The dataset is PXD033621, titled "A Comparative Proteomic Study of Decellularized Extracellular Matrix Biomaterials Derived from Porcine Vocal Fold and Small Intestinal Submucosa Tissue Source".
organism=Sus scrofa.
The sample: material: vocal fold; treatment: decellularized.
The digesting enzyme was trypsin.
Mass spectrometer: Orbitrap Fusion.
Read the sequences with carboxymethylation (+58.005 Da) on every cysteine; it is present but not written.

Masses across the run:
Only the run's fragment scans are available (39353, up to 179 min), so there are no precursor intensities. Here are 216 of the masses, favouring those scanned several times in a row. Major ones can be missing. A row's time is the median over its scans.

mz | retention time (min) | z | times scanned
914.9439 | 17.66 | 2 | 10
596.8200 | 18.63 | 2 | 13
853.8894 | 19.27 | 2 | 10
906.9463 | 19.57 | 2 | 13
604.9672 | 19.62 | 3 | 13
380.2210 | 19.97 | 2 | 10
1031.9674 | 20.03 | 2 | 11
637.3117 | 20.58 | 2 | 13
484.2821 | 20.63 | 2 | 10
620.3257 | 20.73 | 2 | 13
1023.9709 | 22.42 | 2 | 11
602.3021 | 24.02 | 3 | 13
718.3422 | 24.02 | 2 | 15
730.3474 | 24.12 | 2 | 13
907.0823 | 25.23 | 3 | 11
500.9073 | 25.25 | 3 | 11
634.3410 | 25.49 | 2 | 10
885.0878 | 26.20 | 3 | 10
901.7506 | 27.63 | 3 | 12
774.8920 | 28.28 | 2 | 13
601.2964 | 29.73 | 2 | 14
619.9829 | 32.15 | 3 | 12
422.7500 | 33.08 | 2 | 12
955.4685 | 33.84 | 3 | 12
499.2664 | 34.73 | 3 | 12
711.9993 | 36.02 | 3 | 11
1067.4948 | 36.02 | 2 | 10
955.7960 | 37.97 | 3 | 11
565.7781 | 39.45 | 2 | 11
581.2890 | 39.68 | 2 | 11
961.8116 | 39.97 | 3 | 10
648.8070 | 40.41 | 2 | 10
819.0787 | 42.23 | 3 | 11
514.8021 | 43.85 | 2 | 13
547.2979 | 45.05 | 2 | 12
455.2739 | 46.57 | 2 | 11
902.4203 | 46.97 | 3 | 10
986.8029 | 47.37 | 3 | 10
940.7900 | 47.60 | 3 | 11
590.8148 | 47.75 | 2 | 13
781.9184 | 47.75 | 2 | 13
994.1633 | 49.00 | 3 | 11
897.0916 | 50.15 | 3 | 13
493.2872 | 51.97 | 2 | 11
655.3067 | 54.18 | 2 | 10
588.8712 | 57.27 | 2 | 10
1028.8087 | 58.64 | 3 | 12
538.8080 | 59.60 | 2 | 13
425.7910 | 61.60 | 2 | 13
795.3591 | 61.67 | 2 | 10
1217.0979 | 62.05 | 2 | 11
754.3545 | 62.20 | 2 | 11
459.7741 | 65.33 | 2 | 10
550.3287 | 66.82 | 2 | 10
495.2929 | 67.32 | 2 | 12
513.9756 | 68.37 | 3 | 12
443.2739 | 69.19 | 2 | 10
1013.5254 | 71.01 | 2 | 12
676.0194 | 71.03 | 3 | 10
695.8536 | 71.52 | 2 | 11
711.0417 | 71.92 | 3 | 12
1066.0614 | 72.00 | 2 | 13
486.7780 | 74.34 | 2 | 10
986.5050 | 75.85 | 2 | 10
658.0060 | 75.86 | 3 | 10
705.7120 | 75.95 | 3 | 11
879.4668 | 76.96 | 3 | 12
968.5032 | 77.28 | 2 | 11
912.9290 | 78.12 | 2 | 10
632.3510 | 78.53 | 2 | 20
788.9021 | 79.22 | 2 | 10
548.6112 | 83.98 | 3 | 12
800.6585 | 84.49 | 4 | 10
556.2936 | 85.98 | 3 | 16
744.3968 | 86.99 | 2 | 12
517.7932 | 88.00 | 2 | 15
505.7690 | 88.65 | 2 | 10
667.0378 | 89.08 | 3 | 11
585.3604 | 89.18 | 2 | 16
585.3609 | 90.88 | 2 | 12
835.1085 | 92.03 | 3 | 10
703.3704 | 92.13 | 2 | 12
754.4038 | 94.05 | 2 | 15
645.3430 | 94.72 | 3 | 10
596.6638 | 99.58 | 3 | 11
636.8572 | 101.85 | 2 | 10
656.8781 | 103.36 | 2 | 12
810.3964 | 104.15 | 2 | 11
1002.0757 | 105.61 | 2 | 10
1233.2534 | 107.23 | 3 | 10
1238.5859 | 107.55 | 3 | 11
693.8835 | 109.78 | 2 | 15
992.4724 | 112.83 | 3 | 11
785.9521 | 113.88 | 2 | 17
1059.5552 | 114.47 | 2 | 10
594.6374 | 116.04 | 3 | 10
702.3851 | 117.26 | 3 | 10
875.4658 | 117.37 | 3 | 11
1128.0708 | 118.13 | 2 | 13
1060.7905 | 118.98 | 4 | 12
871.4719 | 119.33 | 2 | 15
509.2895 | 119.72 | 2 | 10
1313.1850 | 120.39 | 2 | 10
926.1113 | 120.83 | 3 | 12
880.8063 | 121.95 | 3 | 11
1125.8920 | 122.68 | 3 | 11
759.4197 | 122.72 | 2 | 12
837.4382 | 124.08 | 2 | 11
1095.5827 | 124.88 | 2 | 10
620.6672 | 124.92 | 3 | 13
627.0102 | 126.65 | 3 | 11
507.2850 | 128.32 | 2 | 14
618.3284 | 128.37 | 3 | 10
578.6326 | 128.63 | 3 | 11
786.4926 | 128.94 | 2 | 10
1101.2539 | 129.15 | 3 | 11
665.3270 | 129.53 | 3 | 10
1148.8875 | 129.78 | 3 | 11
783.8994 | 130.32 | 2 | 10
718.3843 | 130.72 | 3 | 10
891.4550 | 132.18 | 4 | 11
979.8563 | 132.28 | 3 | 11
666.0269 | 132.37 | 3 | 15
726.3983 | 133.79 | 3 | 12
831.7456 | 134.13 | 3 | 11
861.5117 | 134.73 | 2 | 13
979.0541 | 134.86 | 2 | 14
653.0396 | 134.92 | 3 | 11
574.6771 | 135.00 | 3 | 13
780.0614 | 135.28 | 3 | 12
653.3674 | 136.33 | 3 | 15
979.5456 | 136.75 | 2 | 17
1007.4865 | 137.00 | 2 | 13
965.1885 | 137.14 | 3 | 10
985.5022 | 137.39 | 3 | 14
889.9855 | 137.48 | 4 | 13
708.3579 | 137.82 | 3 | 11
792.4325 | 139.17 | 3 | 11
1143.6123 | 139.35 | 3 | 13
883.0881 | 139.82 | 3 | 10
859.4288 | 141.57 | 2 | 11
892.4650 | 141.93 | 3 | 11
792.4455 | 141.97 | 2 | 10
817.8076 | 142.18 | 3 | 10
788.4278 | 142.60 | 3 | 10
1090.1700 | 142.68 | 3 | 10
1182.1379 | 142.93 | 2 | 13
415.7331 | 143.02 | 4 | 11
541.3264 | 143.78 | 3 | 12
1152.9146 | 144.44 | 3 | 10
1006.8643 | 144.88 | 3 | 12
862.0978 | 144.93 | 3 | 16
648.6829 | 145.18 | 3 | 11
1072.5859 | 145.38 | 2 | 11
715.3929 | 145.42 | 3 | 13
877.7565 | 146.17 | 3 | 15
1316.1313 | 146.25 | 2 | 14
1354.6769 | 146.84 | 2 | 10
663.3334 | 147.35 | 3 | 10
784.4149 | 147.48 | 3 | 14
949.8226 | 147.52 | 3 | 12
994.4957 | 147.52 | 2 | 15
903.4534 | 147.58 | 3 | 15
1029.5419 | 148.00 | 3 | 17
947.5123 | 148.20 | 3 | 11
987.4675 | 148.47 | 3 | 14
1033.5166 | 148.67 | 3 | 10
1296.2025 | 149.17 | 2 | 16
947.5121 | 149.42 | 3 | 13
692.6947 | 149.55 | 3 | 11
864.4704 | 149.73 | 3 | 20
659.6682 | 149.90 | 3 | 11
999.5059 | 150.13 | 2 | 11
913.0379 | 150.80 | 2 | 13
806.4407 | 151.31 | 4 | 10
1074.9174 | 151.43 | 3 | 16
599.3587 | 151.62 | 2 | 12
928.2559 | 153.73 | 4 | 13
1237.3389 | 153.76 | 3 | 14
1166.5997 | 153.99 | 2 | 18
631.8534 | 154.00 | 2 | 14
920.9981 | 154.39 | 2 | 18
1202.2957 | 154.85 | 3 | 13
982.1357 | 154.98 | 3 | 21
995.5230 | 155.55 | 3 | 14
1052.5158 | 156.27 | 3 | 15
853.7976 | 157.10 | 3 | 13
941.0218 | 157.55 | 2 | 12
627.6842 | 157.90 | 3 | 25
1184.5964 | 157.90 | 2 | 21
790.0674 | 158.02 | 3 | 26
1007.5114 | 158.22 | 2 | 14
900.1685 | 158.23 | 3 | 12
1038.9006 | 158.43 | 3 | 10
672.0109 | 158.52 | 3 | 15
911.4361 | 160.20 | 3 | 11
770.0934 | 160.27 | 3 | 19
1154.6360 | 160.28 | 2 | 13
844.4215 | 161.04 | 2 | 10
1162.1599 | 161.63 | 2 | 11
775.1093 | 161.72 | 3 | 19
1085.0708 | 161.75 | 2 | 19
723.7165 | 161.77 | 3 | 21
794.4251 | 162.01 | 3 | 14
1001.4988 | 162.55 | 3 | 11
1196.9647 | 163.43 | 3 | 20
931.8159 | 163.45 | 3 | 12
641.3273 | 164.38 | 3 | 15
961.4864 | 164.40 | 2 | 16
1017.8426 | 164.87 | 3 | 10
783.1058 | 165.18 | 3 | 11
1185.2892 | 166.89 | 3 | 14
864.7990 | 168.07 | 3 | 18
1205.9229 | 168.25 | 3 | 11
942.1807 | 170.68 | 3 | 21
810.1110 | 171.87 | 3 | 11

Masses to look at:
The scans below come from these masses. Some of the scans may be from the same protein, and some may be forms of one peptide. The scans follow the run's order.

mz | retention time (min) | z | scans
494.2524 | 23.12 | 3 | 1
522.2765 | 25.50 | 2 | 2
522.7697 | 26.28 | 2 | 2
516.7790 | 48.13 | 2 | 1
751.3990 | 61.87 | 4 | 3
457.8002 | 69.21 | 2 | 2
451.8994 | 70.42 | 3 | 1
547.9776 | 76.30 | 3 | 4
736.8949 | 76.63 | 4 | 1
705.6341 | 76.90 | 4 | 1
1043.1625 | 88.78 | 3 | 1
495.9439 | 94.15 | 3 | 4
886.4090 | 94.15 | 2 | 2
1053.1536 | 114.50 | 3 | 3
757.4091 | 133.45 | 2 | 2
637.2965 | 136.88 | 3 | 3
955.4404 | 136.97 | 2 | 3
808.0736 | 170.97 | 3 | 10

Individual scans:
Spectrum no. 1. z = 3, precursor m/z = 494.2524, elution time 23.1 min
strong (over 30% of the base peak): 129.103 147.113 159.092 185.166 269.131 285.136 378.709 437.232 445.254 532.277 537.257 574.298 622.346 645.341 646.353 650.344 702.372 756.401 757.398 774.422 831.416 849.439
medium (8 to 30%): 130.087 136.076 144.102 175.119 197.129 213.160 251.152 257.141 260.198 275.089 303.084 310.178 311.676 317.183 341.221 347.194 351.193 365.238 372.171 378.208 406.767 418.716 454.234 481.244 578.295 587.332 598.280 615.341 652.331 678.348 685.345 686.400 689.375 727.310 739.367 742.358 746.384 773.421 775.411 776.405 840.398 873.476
Candidate peptides: {"RGHEGLWAEAQAR": "99%"}
Peak identities:
Imm-W	159.09
y1	175.12
b5++	269.13
b3	351.19
b7++	418.72
y4	445.25
b8++	454.23
b5	537.26
y5	574.30
a6	622.35
y6	645.34
b6	650.34
y7	831.42
Another precursor seems to contribute: LVQLGQAEK [z=2] - y1 147.11, b2 213.16, b3 341.22, y3 347.19, y5 532.28, y7 773.42

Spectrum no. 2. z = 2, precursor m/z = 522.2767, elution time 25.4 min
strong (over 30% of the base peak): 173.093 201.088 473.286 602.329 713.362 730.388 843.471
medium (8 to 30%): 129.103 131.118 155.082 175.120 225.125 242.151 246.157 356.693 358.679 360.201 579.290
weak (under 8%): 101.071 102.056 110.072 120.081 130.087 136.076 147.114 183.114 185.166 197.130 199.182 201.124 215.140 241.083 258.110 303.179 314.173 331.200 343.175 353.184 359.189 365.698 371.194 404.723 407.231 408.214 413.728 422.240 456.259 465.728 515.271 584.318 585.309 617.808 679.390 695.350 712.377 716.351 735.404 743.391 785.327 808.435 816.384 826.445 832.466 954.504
Candidate peptides: {"AELQELNAR": "99%"}
Peak identities:
Imm-Q	101.07
Imm-E	102.06
a2	173.09
y1	175.12
b2	201.09
int(LQ)	242.15
y2	246.16
int(QE)	258.11
b3	314.17
y3-NH3	343.18
int(ELQ-H2O)	353.18
y6-H2O++	356.69
y3	360.20
y6++	365.70
int(ELQ)	371.19
y7-NH3++	413.73
y7++	422.24
y4-NH3	456.26
y4	473.29
y5-H2O	584.32
y5	602.33
y6-H2O	712.38
y6-NH3	713.36
y6	730.39
y7-NH3	826.45
y7	843.47
y8-H2O	954.50

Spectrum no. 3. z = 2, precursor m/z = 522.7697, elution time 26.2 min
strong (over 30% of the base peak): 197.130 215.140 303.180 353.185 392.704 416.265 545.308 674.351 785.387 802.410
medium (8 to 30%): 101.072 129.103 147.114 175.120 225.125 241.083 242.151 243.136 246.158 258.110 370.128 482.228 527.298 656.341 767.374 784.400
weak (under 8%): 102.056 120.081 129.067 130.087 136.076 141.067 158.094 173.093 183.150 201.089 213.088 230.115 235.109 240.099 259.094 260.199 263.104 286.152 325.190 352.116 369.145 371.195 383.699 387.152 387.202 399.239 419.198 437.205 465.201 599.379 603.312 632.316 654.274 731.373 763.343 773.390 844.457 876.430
Candidate peptides: {"ELQEELGAR": "99%"}
Peak identities:
Imm-Q	101.07
a1	102.06
int(GA)	129.07
y1-NH3	158.09
y1	175.12
a2	215.14
b2-H2O	225.13
int(QE-CO)	230.12
int(QE-H2O)	240.10
int(EE-H2O)	241.08
int(LQ)	242.15
b2	243.14
y2	246.16
int(QE)	258.11
int(EE)	259.09
y3-NH3	286.15
y3	303.18
b3-H2O	353.19
int(QEE-H2O)	369.15
b3	371.20
int(QEE)	387.15
y7-H2O++	392.70
y4-NH3	399.24
y4	416.27
b4-H2O	482.23
y5-H2O	527.30
y5	545.31
y6-H2O	656.34
y6	674.35
y7-H2O	784.40
y7-NH3	785.39
y7	802.41

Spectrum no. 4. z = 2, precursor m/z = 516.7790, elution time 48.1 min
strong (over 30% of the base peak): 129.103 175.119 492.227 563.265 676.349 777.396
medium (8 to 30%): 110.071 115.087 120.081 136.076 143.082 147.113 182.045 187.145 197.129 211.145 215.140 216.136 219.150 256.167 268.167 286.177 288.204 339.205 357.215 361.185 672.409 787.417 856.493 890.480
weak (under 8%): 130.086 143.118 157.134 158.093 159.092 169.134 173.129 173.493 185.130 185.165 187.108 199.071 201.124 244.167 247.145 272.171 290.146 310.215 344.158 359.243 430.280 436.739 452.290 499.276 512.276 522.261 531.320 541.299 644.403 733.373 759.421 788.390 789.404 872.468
Candidate peptides: {"AALTLAMADR": "99%"}
Peak identities:
a2	115.09
b2	143.08
int(AL-CO)	157.13
y1-NH3	158.09
y1	175.12
int(AL)	185.13
int(LT-CO)	187.15
int(LT-H2O)	197.13
int(LT)	215.14
b3	256.17
int(ALT-H2O)	268.17
int(ALT)	286.18
y2	290.15
b4-H2O	339.21
y3-NH3	344.16
b4	357.22
y3	361.19
y8-H2O++	436.74
b5-H2O	452.29
y4	492.23
y5	563.27
y6	676.35
y7	777.40
y8-H2O	872.47
y8	890.48

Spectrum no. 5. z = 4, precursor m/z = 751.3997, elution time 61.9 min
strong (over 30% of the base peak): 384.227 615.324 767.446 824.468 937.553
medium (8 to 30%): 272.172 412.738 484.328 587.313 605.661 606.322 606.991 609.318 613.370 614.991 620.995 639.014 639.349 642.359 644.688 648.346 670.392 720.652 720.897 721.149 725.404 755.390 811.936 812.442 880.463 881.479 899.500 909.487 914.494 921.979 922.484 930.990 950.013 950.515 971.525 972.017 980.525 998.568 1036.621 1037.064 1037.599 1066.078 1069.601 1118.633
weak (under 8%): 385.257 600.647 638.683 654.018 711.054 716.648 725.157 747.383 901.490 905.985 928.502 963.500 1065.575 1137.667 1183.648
Candidate peptides: no reliable match

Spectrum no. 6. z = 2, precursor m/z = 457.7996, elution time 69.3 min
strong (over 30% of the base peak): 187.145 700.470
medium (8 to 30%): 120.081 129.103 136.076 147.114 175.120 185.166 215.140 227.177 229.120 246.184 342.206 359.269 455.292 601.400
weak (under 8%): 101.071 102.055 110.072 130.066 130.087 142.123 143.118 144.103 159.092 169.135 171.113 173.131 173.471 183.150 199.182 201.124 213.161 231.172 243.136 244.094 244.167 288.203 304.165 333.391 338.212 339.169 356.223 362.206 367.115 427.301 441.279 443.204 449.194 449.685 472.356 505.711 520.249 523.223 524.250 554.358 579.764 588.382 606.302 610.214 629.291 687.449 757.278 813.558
Candidate peptides: {"TLVEILVK": "99%"}
Peak identities:
Imm-E	102.06
y1-H2O	129.10
y1-NH3	130.09
y1	147.11
int(LV-CO)	185.17
a2	187.15
int(IL-CO)	199.18
int(VE-CO)	201.12
int(LV)	213.16
b2	215.14
int(IL)	227.18
int(VE)	229.12
int(EI)	243.14
y2	246.18
int(EIL-H2O)	338.21
int(LVE)	342.21
int(EIL)	356.22
y3	359.27
int(LVEI)	455.29
y4	472.36
y5	601.40
y6	700.47
y7	813.56

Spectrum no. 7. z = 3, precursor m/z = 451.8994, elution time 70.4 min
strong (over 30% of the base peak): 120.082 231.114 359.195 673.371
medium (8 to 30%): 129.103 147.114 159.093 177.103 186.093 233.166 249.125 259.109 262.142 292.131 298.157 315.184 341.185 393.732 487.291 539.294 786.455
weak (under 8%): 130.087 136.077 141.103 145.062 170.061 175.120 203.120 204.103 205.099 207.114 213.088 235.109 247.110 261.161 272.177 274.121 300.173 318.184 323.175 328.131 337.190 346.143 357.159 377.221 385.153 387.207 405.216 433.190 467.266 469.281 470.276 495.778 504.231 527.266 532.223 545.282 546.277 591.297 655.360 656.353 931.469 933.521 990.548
Candidate peptides: {"EFSGFLWKPDK": "99%"}
Peak identities:
Imm-F	120.08
y1-H2O	129.10
y1-NH3	130.09
int(SG)	145.06
y1	147.11
Imm-W	159.09
int(GF-CO)	177.10
int(GF)	205.10
int(FS-CO)	207.11
int(PD)	213.09
int(FL-CO)	233.17
int(FS)	235.11
a2	249.13
b2-H2O	259.11
int(FL)	261.16
y2	262.14
int(LW-CO)	272.18
int(FSG-H2O)	274.12
int(FSG)	292.13
int(LW)	300.17
int(WK)	315.18
int(GFL)	318.18
y5++	337.19
y3-H2O	341.19
b3-H2O	346.14
y3	359.20
y6++	393.73
int(SGFL)	405.22
y7++	467.27
y4-H2O	469.28
y4	487.29
y8++	495.78
int(WKPD)	527.27
y9++	539.29
y5-H2O	655.36
y5	673.37
y6	786.46
y7	933.52
y8	990.55

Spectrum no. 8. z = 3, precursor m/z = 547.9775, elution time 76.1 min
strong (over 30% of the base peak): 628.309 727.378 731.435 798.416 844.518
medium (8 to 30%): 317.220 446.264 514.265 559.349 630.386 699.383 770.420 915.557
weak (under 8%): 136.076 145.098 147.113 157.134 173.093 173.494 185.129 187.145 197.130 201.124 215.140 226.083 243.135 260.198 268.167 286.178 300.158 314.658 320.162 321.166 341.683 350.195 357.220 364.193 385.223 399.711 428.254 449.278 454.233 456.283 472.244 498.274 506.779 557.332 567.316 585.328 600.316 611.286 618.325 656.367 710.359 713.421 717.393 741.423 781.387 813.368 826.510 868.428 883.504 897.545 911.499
Candidate peptides: {"REVENVAITALEGLK": "99%"}
Peak identities:
int(TA-CO)	145.10
y1	147.11
int(AI-CO)	157.13
int(TA)	173.09
int(AI)	185.13
int(IT-CO)	187.15
int(IT-H2O)	197.13
int(IT)	215.14
int(LE)	243.14
y2	260.20
int(AIT-H2O)	268.17
int(AIT)	286.18
int(LEG)	300.16
b5++	314.66
y3	317.22
b6++	364.19
b3	385.22
b7++	399.71
y4-H2O	428.25
y4	446.26
y9-H2O++	449.28
b9++	506.78
b4	514.27
y5	559.35
a5	600.32
b5-NH3	611.29
b5	628.31
y6	630.39
a6	699.38
y7-H2O	713.42
b6	727.38
y7	731.44
a7	770.42
b7-NH3	781.39
b7	798.42
y8-H2O	826.51
y8	844.52
a8	883.50
y9-H2O	897.55
b8	911.50
y9	915.56

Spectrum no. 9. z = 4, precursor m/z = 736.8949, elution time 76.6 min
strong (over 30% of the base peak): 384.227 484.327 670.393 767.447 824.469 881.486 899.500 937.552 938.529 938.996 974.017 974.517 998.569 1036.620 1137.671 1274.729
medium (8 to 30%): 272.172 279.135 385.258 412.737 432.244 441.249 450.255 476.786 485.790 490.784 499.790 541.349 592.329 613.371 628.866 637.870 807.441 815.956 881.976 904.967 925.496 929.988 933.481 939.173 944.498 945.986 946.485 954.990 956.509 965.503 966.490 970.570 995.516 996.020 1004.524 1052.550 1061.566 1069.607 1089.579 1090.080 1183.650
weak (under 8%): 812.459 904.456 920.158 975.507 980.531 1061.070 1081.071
Candidate peptides: {"LGTIRPSSSVANMNEIHTVLGPGEVLPR": "99%"}
Peak identities:
y2	272.17
y7++	384.23
y3	385.26
y8++	412.74
b9-H2O++	441.25
b9++	450.26
y4	484.33
b10-H2O++	490.78
b10++	499.79
b5	541.35
b12++	592.33
y5	613.37
y12-H2O++	628.87
y12++	637.87
y6	670.39
y7	767.45
y8-NH3	807.44
y15++	815.96
y8	824.47
b9	899.50
y26+++	925.50
y17-NH3++	929.99
y9	937.55
y27+++	944.50
b18-H2O++	945.99
b18-NH3++	946.49
b18++	954.99
y18-NH3++	965.50
a10	970.57
y18++	974.02
y18++ 13C	974.52
b19-H2O++	995.52
b19-NH3++	996.02
b10	998.57
b19++	1004.52
y10	1036.62
b20-NH3++	1052.55
b20++	1061.07
b20++ 13C	1061.57
b11	1069.61
b21-NH3++	1081.07
b21++	1089.58
b21++ 13C	1090.08
y11	1137.67
b12	1183.65
y12	1274.73

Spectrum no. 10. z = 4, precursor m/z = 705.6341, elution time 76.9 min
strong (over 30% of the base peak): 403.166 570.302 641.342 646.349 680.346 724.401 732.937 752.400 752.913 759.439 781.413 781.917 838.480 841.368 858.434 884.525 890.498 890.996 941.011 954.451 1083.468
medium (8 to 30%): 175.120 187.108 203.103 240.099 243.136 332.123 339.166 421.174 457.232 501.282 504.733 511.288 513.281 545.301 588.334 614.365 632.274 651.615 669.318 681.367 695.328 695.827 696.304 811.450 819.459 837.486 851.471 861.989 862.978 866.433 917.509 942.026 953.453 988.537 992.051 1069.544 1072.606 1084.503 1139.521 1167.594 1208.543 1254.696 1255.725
Candidate peptides: {"AAQKPDILTTGSGNPIGDKLNILTAGPR via the M+1 peak": "55%", "AAQKPDILTTGSGN(deam)PIGDKLNILTAGPR": "20%", "none of these": "25%"}
Peak identities (first sequence):
y1	175.12
y5	501.28
b10-H2O++	511.29
y6	614.37
b7	724.40
y14++	732.94
b8-H2O	819.46
b8	837.49
y17++	861.99
y18++	890.50
y18++ 13C	891.00
y19++	941.01
y12	1254.70

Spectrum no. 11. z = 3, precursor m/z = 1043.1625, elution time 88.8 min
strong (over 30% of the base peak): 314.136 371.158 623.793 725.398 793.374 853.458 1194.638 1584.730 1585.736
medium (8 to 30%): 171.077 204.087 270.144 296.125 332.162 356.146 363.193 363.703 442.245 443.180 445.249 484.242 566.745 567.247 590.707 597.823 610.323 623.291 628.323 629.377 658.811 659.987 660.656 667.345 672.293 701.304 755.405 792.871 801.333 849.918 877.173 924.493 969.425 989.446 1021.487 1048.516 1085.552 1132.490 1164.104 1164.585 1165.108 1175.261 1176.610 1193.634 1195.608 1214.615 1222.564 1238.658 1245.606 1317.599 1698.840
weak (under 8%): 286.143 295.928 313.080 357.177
Candidate peptides: unidentified

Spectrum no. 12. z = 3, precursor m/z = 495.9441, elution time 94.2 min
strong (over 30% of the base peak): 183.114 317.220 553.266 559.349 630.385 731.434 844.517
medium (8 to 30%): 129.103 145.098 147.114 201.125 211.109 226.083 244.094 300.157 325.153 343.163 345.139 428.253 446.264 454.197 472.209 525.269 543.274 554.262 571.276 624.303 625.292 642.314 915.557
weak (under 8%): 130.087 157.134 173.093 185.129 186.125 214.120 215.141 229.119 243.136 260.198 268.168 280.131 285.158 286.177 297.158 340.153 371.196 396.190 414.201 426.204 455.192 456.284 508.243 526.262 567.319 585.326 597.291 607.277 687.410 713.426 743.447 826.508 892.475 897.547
Compared with scan 8, the neutral mass is about 156.10 Da lighter. The peaks in common include scan 8's y2, y3, y4, y5, y6, y7, y8 and y9. Moved by the same mass: that scan's b3 to 229.12 (b2 here), b5 to 472.21 (b4 here), b6 to 571.28 (b5 here), b7 to 642.31 (b6 here).
Candidate peptides: {"EVENVAITALEGLK": "99%"}
Peak identities:
y1-H2O	129.10
y1-NH3	130.09
int(TA-CO)	145.10
y1	147.11
int(AI-CO)	157.13
int(TA)	173.09
int(AI)	185.13
int(NV-CO)	186.13
a2	201.13
b2-H2O	211.11
int(NV)	214.12
int(IT)	215.14
int(EN-H2O)	226.08
b2	229.12
int(LE)	243.14
int(EN)	244.09
y2	260.20
int(AIT-H2O)	268.17
int(NVA)	285.16
int(AIT)	286.18
int(LEG)	300.16
y3	317.22
int(VEN-H2O)	325.15
b3-H2O	340.15
int(VEN)	343.16
int(ALEG)	371.20
int(ENVA)	414.20
y4-H2O	428.25
y4	446.26
b4-H2O	454.20
b4	472.21
b5-H2O	553.27
y5	559.35
b5	571.28
b6-H2O	624.30
b6-NH3	625.29
y6	630.39
b6	642.31
y7-H2O	713.43
y7	731.43
y8-H2O	826.51
y8	844.52
y9-H2O	897.55
y9	915.56

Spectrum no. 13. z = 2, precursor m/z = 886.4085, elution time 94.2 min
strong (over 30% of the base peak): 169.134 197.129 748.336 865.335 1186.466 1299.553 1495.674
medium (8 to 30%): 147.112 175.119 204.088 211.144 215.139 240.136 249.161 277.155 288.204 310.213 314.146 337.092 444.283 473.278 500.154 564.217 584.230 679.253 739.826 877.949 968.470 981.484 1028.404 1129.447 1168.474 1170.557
Candidate peptides: {"IYPVLGTYWDNCNR": "99%"}
Peak identities:
int(PV-CO)	169.13
y1	175.12
int(PV)	197.13
a2	249.16
b2	277.16
int(PVL)	310.21
b4	473.28
y4	564.22
y5	679.25
y12-NH3++	739.83
y12++	748.34
y6	865.34
y7	1028.40
y8	1129.45
y9-H2O	1168.47
y9	1186.47
y10	1299.55
y12	1495.67

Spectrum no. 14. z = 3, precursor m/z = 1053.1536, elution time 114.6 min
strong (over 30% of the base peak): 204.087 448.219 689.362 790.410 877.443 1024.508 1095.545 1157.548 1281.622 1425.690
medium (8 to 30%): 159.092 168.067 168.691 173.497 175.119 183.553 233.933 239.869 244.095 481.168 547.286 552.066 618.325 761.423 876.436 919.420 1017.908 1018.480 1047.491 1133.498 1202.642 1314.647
Candidate peptides: {"WPNLIHDPLDQGNCAGSWAFSTAAVASDR": "90%"}
Peak identities:
Imm-W	159.09
y1	175.12
int(DQ)	244.10
y4	448.22
y5	547.29
y6	618.33
y7	689.36
b6	761.42
y8	790.41
b7	876.44
y9	877.44
y10	1024.51
precursor-NH3+++	1047.49
y11	1095.55
y12	1281.62
y14	1425.69

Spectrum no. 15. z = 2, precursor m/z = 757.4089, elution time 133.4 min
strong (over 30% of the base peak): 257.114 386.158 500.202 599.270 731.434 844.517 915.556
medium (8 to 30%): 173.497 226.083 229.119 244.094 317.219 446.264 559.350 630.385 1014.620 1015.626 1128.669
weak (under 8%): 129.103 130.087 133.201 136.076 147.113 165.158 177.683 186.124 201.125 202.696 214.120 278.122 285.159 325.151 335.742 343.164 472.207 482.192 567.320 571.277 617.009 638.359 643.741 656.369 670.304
Compared with scan 12, the neutral mass is about 27.99 Da heavier. Recurring here: that scan's y1, y3, y4, y5, y6, y7, y8 and y9. Shifted by that mass: scan 12's b2 to 257.11, b4 to 500.20, b5 to 599.27, b6 to 670.30.
Candidate peptides: {"(fo)-EVENVAITALEGLK": "90%"}
Peak identities:
y1-H2O	129.10
y1-NH3	130.09
y1	147.11
int(NV-CO)	186.12
int(NV)	214.12
int(EN-H2O)	226.08
a2	229.12
int(EN)	244.09
b2	257.11
int(NVA)	285.16
y3	317.22
int(VEN-H2O)	325.15
int(VEN)	343.16
b3	386.16
y4	446.26
a4	472.21
b4-H2O	482.19
b4	500.20
y5	559.35
a5	571.28
b5	599.27
y6	630.39
b6	670.30
y7	731.43
y8	844.52
y9	915.56
y10	1014.62
y10 13C	1015.63
y11	1128.67

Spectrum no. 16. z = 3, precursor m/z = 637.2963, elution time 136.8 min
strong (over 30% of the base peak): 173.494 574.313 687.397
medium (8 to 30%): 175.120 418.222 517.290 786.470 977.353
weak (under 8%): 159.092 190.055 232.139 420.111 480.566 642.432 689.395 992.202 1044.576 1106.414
Candidate peptides: {"GANECDIESFVLGVWGR": "99%"}
Peak identities:
Imm-W	159.09
y1	175.12
y2	232.14
y3	418.22
y4	517.29
y5	574.31
y6	687.40
y7	786.47
b9	977.35
b10-H2O	1106.41

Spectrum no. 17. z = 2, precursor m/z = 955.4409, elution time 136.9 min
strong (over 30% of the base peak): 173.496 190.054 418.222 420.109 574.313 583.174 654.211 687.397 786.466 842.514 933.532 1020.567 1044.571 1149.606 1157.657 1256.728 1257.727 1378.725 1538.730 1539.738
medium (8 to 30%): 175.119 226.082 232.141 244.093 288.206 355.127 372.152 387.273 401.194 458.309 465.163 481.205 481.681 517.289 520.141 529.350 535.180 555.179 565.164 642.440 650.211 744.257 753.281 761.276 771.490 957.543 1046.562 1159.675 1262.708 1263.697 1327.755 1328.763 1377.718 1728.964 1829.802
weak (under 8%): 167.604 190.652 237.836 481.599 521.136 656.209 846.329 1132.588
Same neutral mass as scan 16, at another charge and at about the same time. The peaks in common include that scan's y1, y2, y3, y4, y5, y6 and y7.
Candidate peptides: {"GANECDIESFVLGVWGR": "99%"}
Peak identities:
y1	175.12
b3-NH3	226.08
y2	232.14
int(NE)	244.09
b4-NH3	355.13
b4	372.15
y3-NH3	401.19
y3	418.22
y4	517.29
y5	574.31
y6	687.40
b7-NH3	744.26
b7	761.28
y7	786.47
y8	933.53
y9	1020.57
y10-NH3	1132.59
y10	1149.61
y11	1262.71
y12	1377.72
y12 13C	1378.73
y13	1538.73
y13 13C	1539.74

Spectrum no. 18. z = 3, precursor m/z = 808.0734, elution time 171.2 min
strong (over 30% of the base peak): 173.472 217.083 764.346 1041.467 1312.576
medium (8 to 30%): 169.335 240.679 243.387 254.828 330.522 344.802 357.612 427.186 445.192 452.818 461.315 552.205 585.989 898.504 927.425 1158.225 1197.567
Candidate peptides: {"SEVELVQIVIDGVNYLVDCEK": "90%"}
Peak identities:
b2	217.08
b4-H2O	427.19
b4	445.19
y4	552.21
y6	764.35
b8	898.50
y7	927.43
y8	1041.47
y10	1197.57
y11	1312.58

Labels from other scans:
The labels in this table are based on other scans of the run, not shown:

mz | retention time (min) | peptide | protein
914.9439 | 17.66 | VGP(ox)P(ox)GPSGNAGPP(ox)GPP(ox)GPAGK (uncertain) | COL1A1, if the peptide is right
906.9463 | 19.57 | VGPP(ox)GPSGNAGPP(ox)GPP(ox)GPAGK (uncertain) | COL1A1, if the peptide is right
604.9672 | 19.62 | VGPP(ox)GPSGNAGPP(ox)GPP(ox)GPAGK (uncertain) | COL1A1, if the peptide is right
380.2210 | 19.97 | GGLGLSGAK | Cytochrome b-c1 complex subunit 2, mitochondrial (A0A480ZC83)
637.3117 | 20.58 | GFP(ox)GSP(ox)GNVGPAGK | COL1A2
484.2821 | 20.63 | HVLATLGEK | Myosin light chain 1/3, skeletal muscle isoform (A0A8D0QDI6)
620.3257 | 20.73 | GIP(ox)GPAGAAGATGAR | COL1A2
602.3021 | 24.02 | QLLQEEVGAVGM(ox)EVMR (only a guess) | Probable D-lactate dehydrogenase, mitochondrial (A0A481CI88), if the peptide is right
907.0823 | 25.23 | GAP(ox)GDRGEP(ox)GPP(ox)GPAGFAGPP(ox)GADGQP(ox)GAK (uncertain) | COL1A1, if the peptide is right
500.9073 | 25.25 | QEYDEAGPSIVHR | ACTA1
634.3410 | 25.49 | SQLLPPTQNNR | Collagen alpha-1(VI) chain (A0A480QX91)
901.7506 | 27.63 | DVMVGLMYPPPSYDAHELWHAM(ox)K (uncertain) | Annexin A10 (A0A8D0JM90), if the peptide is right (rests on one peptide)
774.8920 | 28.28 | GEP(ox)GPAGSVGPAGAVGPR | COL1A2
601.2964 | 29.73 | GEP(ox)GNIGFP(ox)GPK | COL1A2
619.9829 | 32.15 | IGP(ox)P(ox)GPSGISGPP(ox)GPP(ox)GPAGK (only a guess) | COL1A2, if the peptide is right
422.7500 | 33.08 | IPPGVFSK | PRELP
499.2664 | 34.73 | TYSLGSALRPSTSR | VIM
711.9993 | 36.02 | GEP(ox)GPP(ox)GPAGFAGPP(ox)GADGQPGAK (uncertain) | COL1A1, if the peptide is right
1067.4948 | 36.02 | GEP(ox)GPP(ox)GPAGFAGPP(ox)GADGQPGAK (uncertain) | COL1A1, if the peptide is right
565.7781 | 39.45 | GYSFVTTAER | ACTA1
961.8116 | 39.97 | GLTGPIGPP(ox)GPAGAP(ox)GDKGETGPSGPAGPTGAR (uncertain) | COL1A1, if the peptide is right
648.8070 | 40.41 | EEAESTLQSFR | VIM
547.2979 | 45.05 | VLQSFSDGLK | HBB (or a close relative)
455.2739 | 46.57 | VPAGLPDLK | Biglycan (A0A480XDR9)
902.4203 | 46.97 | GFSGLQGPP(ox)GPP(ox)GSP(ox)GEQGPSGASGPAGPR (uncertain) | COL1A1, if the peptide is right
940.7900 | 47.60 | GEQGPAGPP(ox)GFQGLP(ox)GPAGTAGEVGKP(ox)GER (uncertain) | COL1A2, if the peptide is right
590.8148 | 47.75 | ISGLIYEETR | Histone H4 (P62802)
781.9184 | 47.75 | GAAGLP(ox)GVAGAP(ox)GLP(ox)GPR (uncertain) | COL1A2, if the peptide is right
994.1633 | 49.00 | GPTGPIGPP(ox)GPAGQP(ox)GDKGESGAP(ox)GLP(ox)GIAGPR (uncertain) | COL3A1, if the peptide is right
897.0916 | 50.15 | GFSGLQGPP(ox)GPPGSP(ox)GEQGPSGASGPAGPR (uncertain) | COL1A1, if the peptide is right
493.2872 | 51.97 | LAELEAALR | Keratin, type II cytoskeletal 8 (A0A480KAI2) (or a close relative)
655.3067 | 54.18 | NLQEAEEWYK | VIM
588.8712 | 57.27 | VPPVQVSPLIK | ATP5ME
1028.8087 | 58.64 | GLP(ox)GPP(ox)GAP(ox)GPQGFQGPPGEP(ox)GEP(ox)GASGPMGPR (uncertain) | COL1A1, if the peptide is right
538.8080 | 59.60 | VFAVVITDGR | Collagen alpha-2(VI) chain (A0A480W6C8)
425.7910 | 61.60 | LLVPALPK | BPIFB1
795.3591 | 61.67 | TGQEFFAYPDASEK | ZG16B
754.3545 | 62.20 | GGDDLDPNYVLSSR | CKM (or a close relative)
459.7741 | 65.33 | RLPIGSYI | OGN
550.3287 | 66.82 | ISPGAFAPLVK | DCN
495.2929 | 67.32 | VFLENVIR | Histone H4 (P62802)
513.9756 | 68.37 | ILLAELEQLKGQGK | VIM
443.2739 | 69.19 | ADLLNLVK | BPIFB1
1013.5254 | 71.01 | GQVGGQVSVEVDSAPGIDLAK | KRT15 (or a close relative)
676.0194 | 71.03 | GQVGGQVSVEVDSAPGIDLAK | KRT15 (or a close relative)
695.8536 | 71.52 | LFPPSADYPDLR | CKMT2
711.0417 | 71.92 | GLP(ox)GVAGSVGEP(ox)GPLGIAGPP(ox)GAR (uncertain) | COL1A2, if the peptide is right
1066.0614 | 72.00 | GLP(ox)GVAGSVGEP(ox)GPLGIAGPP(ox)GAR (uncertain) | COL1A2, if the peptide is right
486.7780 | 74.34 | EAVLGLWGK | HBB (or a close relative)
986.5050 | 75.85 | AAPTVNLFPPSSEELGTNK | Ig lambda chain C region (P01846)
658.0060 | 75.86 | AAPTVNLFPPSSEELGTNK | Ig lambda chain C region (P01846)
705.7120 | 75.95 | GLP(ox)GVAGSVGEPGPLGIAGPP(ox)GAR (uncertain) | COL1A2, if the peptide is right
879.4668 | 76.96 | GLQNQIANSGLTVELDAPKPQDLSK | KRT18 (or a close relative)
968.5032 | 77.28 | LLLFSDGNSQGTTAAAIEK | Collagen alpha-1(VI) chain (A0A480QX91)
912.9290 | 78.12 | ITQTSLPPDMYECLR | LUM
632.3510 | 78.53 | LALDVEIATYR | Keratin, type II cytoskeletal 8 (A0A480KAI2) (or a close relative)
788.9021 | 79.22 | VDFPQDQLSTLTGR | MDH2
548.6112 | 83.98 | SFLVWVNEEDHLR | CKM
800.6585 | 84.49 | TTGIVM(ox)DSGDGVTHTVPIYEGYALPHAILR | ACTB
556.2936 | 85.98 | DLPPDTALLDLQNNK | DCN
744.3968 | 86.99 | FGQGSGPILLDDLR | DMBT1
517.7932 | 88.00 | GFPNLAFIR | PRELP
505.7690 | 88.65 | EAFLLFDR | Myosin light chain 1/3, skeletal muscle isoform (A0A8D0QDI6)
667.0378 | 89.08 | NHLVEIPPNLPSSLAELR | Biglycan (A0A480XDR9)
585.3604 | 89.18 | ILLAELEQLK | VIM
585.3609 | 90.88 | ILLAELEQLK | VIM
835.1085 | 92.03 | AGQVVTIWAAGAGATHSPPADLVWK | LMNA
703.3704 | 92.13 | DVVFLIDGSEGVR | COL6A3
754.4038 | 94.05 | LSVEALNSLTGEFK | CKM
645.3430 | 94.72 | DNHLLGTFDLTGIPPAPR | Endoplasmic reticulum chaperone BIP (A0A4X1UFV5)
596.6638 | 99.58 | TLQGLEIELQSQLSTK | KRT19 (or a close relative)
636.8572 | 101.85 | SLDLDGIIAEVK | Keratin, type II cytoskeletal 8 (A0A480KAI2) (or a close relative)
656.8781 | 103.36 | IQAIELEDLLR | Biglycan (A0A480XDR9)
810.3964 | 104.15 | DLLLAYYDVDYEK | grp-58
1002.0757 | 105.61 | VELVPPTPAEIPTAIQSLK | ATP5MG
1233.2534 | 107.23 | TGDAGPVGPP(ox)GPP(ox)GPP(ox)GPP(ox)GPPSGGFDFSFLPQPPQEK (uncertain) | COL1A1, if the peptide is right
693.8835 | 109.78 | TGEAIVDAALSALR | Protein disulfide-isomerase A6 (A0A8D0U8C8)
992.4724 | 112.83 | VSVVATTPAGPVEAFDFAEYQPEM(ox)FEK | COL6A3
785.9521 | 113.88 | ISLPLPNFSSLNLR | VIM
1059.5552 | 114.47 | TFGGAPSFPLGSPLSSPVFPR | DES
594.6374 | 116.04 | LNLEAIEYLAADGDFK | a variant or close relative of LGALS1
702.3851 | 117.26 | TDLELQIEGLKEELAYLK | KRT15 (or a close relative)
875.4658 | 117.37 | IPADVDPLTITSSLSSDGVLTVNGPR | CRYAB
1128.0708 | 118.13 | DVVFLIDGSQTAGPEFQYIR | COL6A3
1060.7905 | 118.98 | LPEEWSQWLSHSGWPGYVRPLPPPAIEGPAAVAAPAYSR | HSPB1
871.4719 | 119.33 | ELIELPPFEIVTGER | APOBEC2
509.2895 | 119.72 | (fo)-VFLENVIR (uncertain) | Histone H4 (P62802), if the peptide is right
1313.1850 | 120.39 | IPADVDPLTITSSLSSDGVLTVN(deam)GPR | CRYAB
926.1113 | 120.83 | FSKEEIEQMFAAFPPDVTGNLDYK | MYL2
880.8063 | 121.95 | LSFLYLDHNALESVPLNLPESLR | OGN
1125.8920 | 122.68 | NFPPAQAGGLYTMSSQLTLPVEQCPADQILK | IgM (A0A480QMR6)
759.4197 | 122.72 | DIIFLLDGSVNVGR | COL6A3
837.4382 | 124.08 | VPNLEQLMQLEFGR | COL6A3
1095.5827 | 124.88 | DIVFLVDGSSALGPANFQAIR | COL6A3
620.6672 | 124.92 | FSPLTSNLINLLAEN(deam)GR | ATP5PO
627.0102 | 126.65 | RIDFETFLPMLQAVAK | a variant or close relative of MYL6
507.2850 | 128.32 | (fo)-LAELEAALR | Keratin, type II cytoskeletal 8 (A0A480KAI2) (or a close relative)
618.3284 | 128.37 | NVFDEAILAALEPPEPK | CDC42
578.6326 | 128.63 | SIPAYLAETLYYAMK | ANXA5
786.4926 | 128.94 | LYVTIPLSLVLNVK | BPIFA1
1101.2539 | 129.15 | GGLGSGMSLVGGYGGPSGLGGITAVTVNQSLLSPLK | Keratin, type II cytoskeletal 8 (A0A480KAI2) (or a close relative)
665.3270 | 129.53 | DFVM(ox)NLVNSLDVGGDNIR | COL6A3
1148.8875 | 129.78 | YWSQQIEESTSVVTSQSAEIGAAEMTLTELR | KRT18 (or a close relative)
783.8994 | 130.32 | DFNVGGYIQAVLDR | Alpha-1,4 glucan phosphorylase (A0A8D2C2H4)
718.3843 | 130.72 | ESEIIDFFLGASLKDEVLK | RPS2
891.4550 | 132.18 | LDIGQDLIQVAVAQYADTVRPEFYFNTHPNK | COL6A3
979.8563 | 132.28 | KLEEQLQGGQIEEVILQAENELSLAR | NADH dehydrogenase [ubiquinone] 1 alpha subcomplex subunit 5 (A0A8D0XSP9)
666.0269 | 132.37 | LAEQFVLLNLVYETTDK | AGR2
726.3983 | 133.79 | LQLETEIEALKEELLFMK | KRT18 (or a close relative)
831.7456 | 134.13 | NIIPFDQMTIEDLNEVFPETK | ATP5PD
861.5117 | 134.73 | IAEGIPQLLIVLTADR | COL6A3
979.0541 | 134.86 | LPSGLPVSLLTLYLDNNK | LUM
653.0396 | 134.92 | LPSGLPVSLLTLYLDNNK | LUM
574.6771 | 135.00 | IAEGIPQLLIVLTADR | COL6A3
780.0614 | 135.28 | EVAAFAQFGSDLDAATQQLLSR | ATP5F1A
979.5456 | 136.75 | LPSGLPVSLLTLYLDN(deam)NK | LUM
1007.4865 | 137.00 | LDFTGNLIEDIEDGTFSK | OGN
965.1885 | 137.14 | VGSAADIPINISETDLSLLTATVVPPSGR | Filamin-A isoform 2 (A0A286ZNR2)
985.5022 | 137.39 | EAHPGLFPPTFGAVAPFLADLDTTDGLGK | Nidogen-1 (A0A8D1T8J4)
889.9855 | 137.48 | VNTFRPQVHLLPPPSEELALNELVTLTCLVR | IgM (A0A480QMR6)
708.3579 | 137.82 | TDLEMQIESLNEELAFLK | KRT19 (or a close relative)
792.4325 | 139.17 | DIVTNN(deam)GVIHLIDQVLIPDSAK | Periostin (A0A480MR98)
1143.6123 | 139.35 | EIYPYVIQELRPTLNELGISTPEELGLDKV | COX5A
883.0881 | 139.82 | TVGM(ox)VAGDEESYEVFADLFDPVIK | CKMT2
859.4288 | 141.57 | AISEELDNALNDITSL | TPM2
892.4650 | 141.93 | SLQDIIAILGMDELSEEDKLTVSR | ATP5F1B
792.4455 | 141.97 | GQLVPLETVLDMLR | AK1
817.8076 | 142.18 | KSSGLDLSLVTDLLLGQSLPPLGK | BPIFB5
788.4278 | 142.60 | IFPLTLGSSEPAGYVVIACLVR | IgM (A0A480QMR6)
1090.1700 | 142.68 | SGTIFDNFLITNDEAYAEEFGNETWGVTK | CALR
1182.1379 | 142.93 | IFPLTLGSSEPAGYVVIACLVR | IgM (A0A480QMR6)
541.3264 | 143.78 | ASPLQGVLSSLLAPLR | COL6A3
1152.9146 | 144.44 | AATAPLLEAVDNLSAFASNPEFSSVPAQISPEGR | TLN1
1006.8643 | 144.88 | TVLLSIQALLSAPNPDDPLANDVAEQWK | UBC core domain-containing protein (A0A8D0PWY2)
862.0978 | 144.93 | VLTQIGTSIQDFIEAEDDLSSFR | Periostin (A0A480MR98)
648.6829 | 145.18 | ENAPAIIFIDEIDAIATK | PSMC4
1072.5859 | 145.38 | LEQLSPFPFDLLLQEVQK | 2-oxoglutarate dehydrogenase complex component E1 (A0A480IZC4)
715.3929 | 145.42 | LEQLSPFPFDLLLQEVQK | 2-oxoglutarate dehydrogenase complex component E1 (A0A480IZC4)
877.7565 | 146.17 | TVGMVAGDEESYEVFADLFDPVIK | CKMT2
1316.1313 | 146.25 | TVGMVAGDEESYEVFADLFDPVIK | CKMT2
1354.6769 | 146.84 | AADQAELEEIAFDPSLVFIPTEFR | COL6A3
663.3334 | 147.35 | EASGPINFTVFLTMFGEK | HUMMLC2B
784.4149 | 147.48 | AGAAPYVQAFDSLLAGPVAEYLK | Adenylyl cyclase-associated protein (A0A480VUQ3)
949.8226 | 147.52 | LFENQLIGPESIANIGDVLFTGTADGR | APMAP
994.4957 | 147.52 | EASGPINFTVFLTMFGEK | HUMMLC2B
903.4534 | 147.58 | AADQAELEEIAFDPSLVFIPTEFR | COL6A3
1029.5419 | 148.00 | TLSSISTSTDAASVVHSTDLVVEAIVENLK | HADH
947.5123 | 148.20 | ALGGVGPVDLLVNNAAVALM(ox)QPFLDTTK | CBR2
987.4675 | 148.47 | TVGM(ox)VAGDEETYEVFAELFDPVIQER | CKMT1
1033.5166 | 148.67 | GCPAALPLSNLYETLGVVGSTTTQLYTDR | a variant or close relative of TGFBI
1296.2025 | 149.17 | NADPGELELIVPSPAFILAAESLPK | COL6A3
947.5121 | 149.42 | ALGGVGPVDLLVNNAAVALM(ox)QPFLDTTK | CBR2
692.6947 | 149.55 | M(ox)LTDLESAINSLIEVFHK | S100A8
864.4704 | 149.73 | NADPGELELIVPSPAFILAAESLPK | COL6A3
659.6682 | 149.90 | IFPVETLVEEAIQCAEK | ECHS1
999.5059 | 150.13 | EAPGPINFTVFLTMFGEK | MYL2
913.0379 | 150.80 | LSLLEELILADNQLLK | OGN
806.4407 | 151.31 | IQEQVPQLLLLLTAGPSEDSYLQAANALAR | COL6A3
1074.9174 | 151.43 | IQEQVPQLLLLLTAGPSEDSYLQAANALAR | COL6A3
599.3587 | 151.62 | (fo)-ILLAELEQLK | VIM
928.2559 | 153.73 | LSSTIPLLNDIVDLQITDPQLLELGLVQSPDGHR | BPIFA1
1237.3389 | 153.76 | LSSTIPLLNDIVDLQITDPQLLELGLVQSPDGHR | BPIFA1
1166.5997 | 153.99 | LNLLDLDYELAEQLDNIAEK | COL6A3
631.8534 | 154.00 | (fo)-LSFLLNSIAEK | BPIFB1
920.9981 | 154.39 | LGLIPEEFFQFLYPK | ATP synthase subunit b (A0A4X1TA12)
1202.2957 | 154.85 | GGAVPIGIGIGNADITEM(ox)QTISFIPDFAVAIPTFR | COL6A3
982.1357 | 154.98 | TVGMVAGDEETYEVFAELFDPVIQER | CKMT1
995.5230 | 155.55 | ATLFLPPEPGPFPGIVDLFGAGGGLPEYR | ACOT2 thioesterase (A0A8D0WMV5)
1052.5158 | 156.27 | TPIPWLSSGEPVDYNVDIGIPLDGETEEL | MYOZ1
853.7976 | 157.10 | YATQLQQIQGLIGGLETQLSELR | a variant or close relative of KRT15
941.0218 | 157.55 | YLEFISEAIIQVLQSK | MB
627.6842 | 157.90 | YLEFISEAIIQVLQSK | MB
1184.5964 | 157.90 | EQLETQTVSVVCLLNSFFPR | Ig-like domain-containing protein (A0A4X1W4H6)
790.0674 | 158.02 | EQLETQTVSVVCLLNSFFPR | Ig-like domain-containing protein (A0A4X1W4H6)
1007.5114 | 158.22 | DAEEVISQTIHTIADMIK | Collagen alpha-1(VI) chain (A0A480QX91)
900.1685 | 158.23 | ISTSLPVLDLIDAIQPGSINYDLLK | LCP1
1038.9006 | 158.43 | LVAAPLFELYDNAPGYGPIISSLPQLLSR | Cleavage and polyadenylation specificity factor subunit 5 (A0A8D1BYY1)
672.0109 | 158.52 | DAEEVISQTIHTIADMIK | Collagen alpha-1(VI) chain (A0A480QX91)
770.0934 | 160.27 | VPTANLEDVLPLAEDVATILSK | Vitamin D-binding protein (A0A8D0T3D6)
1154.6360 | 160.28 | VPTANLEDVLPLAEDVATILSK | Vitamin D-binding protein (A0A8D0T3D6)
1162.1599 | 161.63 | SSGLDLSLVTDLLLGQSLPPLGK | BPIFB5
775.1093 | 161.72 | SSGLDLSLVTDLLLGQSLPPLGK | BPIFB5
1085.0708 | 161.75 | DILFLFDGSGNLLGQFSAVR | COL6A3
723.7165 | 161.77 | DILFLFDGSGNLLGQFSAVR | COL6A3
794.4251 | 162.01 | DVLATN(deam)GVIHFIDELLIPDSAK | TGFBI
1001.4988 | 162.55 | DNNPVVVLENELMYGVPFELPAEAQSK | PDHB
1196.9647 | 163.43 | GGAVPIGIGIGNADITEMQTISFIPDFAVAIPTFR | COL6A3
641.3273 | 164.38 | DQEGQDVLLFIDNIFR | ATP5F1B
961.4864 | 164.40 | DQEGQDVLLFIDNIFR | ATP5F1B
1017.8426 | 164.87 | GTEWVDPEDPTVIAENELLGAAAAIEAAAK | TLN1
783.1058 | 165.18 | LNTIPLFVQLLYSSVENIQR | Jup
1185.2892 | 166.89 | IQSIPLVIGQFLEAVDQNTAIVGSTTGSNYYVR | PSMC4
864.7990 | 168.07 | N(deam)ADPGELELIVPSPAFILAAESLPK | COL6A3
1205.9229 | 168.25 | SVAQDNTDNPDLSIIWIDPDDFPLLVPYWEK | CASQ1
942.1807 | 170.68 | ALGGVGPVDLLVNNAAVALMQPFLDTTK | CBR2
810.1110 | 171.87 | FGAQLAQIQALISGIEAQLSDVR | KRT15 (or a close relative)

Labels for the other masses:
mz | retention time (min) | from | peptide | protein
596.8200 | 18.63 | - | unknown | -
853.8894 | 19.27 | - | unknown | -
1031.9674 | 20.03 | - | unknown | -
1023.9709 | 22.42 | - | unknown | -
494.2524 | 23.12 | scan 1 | RGHEGLWAEAQAR | IF rod domain-containing protein (A0A8D1IC22)
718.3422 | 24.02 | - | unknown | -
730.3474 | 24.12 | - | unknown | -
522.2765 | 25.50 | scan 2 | AELQELNAR | IF rod domain-containing protein (A0A8D1IC22)
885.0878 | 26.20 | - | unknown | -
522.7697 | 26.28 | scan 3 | ELQEELGAR | IF rod domain-containing protein (A0A8D1IC22)
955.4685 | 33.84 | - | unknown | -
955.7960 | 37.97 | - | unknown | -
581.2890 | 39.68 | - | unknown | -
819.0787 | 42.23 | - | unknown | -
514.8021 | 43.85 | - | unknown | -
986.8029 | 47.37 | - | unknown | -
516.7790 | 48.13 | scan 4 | AALTLAMADR | IF rod domain-containing protein (A0A8D1IC22)
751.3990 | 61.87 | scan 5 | unknown | -
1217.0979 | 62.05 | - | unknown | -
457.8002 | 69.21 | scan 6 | TLVEILVK | SCGB1D1
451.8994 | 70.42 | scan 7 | EFSGFLWKPDK | SCGB1D1
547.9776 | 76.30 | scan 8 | REVENVAITALEGLK | CKMT2
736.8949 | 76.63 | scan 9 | LGTIRPSSSVANMNEIHTVLGPGEVLPR | Tubulointerstitial nephritis antigen-like isoform 1 (A0A480Z722)
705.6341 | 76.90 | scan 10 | AAQKPDILTTGSGNPIGDKLNILTAGPR via the M+1 peak (uncertain) | CAT, if the peptide is right
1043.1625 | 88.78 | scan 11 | unknown | -
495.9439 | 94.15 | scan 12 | EVENVAITALEGLK | CKMT2
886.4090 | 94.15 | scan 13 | IYPVLGTYWDNCNR | Tubulointerstitial nephritis antigen-like isoform 1 (A0A480Z722)
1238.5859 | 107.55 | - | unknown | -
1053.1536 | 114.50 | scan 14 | WPNLIHDPLDQGNCAGSWAFSTAAVASDR | Tubulointerstitial nephritis antigen-like isoform 1 (A0A480Z722)
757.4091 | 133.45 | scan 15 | (fo)-EVENVAITALEGLK | CKMT2
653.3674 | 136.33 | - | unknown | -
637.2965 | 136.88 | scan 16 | GANECDIESFVLGVWGR | Tubulointerstitial nephritis antigen-like isoform 1 (A0A480Z722)
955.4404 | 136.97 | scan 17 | GANECDIESFVLGVWGR | Tubulointerstitial nephritis antigen-like isoform 1 (A0A480Z722)
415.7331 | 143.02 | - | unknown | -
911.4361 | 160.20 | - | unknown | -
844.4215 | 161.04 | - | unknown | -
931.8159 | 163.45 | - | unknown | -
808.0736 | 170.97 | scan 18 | SEVELVQIVIDGVNYLVDCEK | CKMT2

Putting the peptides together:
- Scans 1, 2, 3 and 4: 4 peptides of IF rod domain-containing protein (A0A8D1IC22). These scans cover residues 13-21, 47-59, 119-127 and 281-290 of its 1561 residues.
- Scans 6 and 7: 2 peptides of Secretoglobin family 1D member 1 (SCGB1D1, A0A8D1PRN8). These scans cover residues 30-40 and 80-87 of its 111 residues.
- Scans 8, 12, 15 and 18: 3 peptides of Creatine kinase S-type, mitochondrial (CKMT2, A0A8D0TDG9). These scans cover residues 262-276 and 455-475 of its 493 residues.
- Scans 9, 13, 14, 16 and 17: 4 peptides of Tubulointerstitial nephritis antigen-like isoform 1 (A0A480Z722). These scans cover residues 111-124, 178-205, 213-241 and 442-458 of its 467 residues.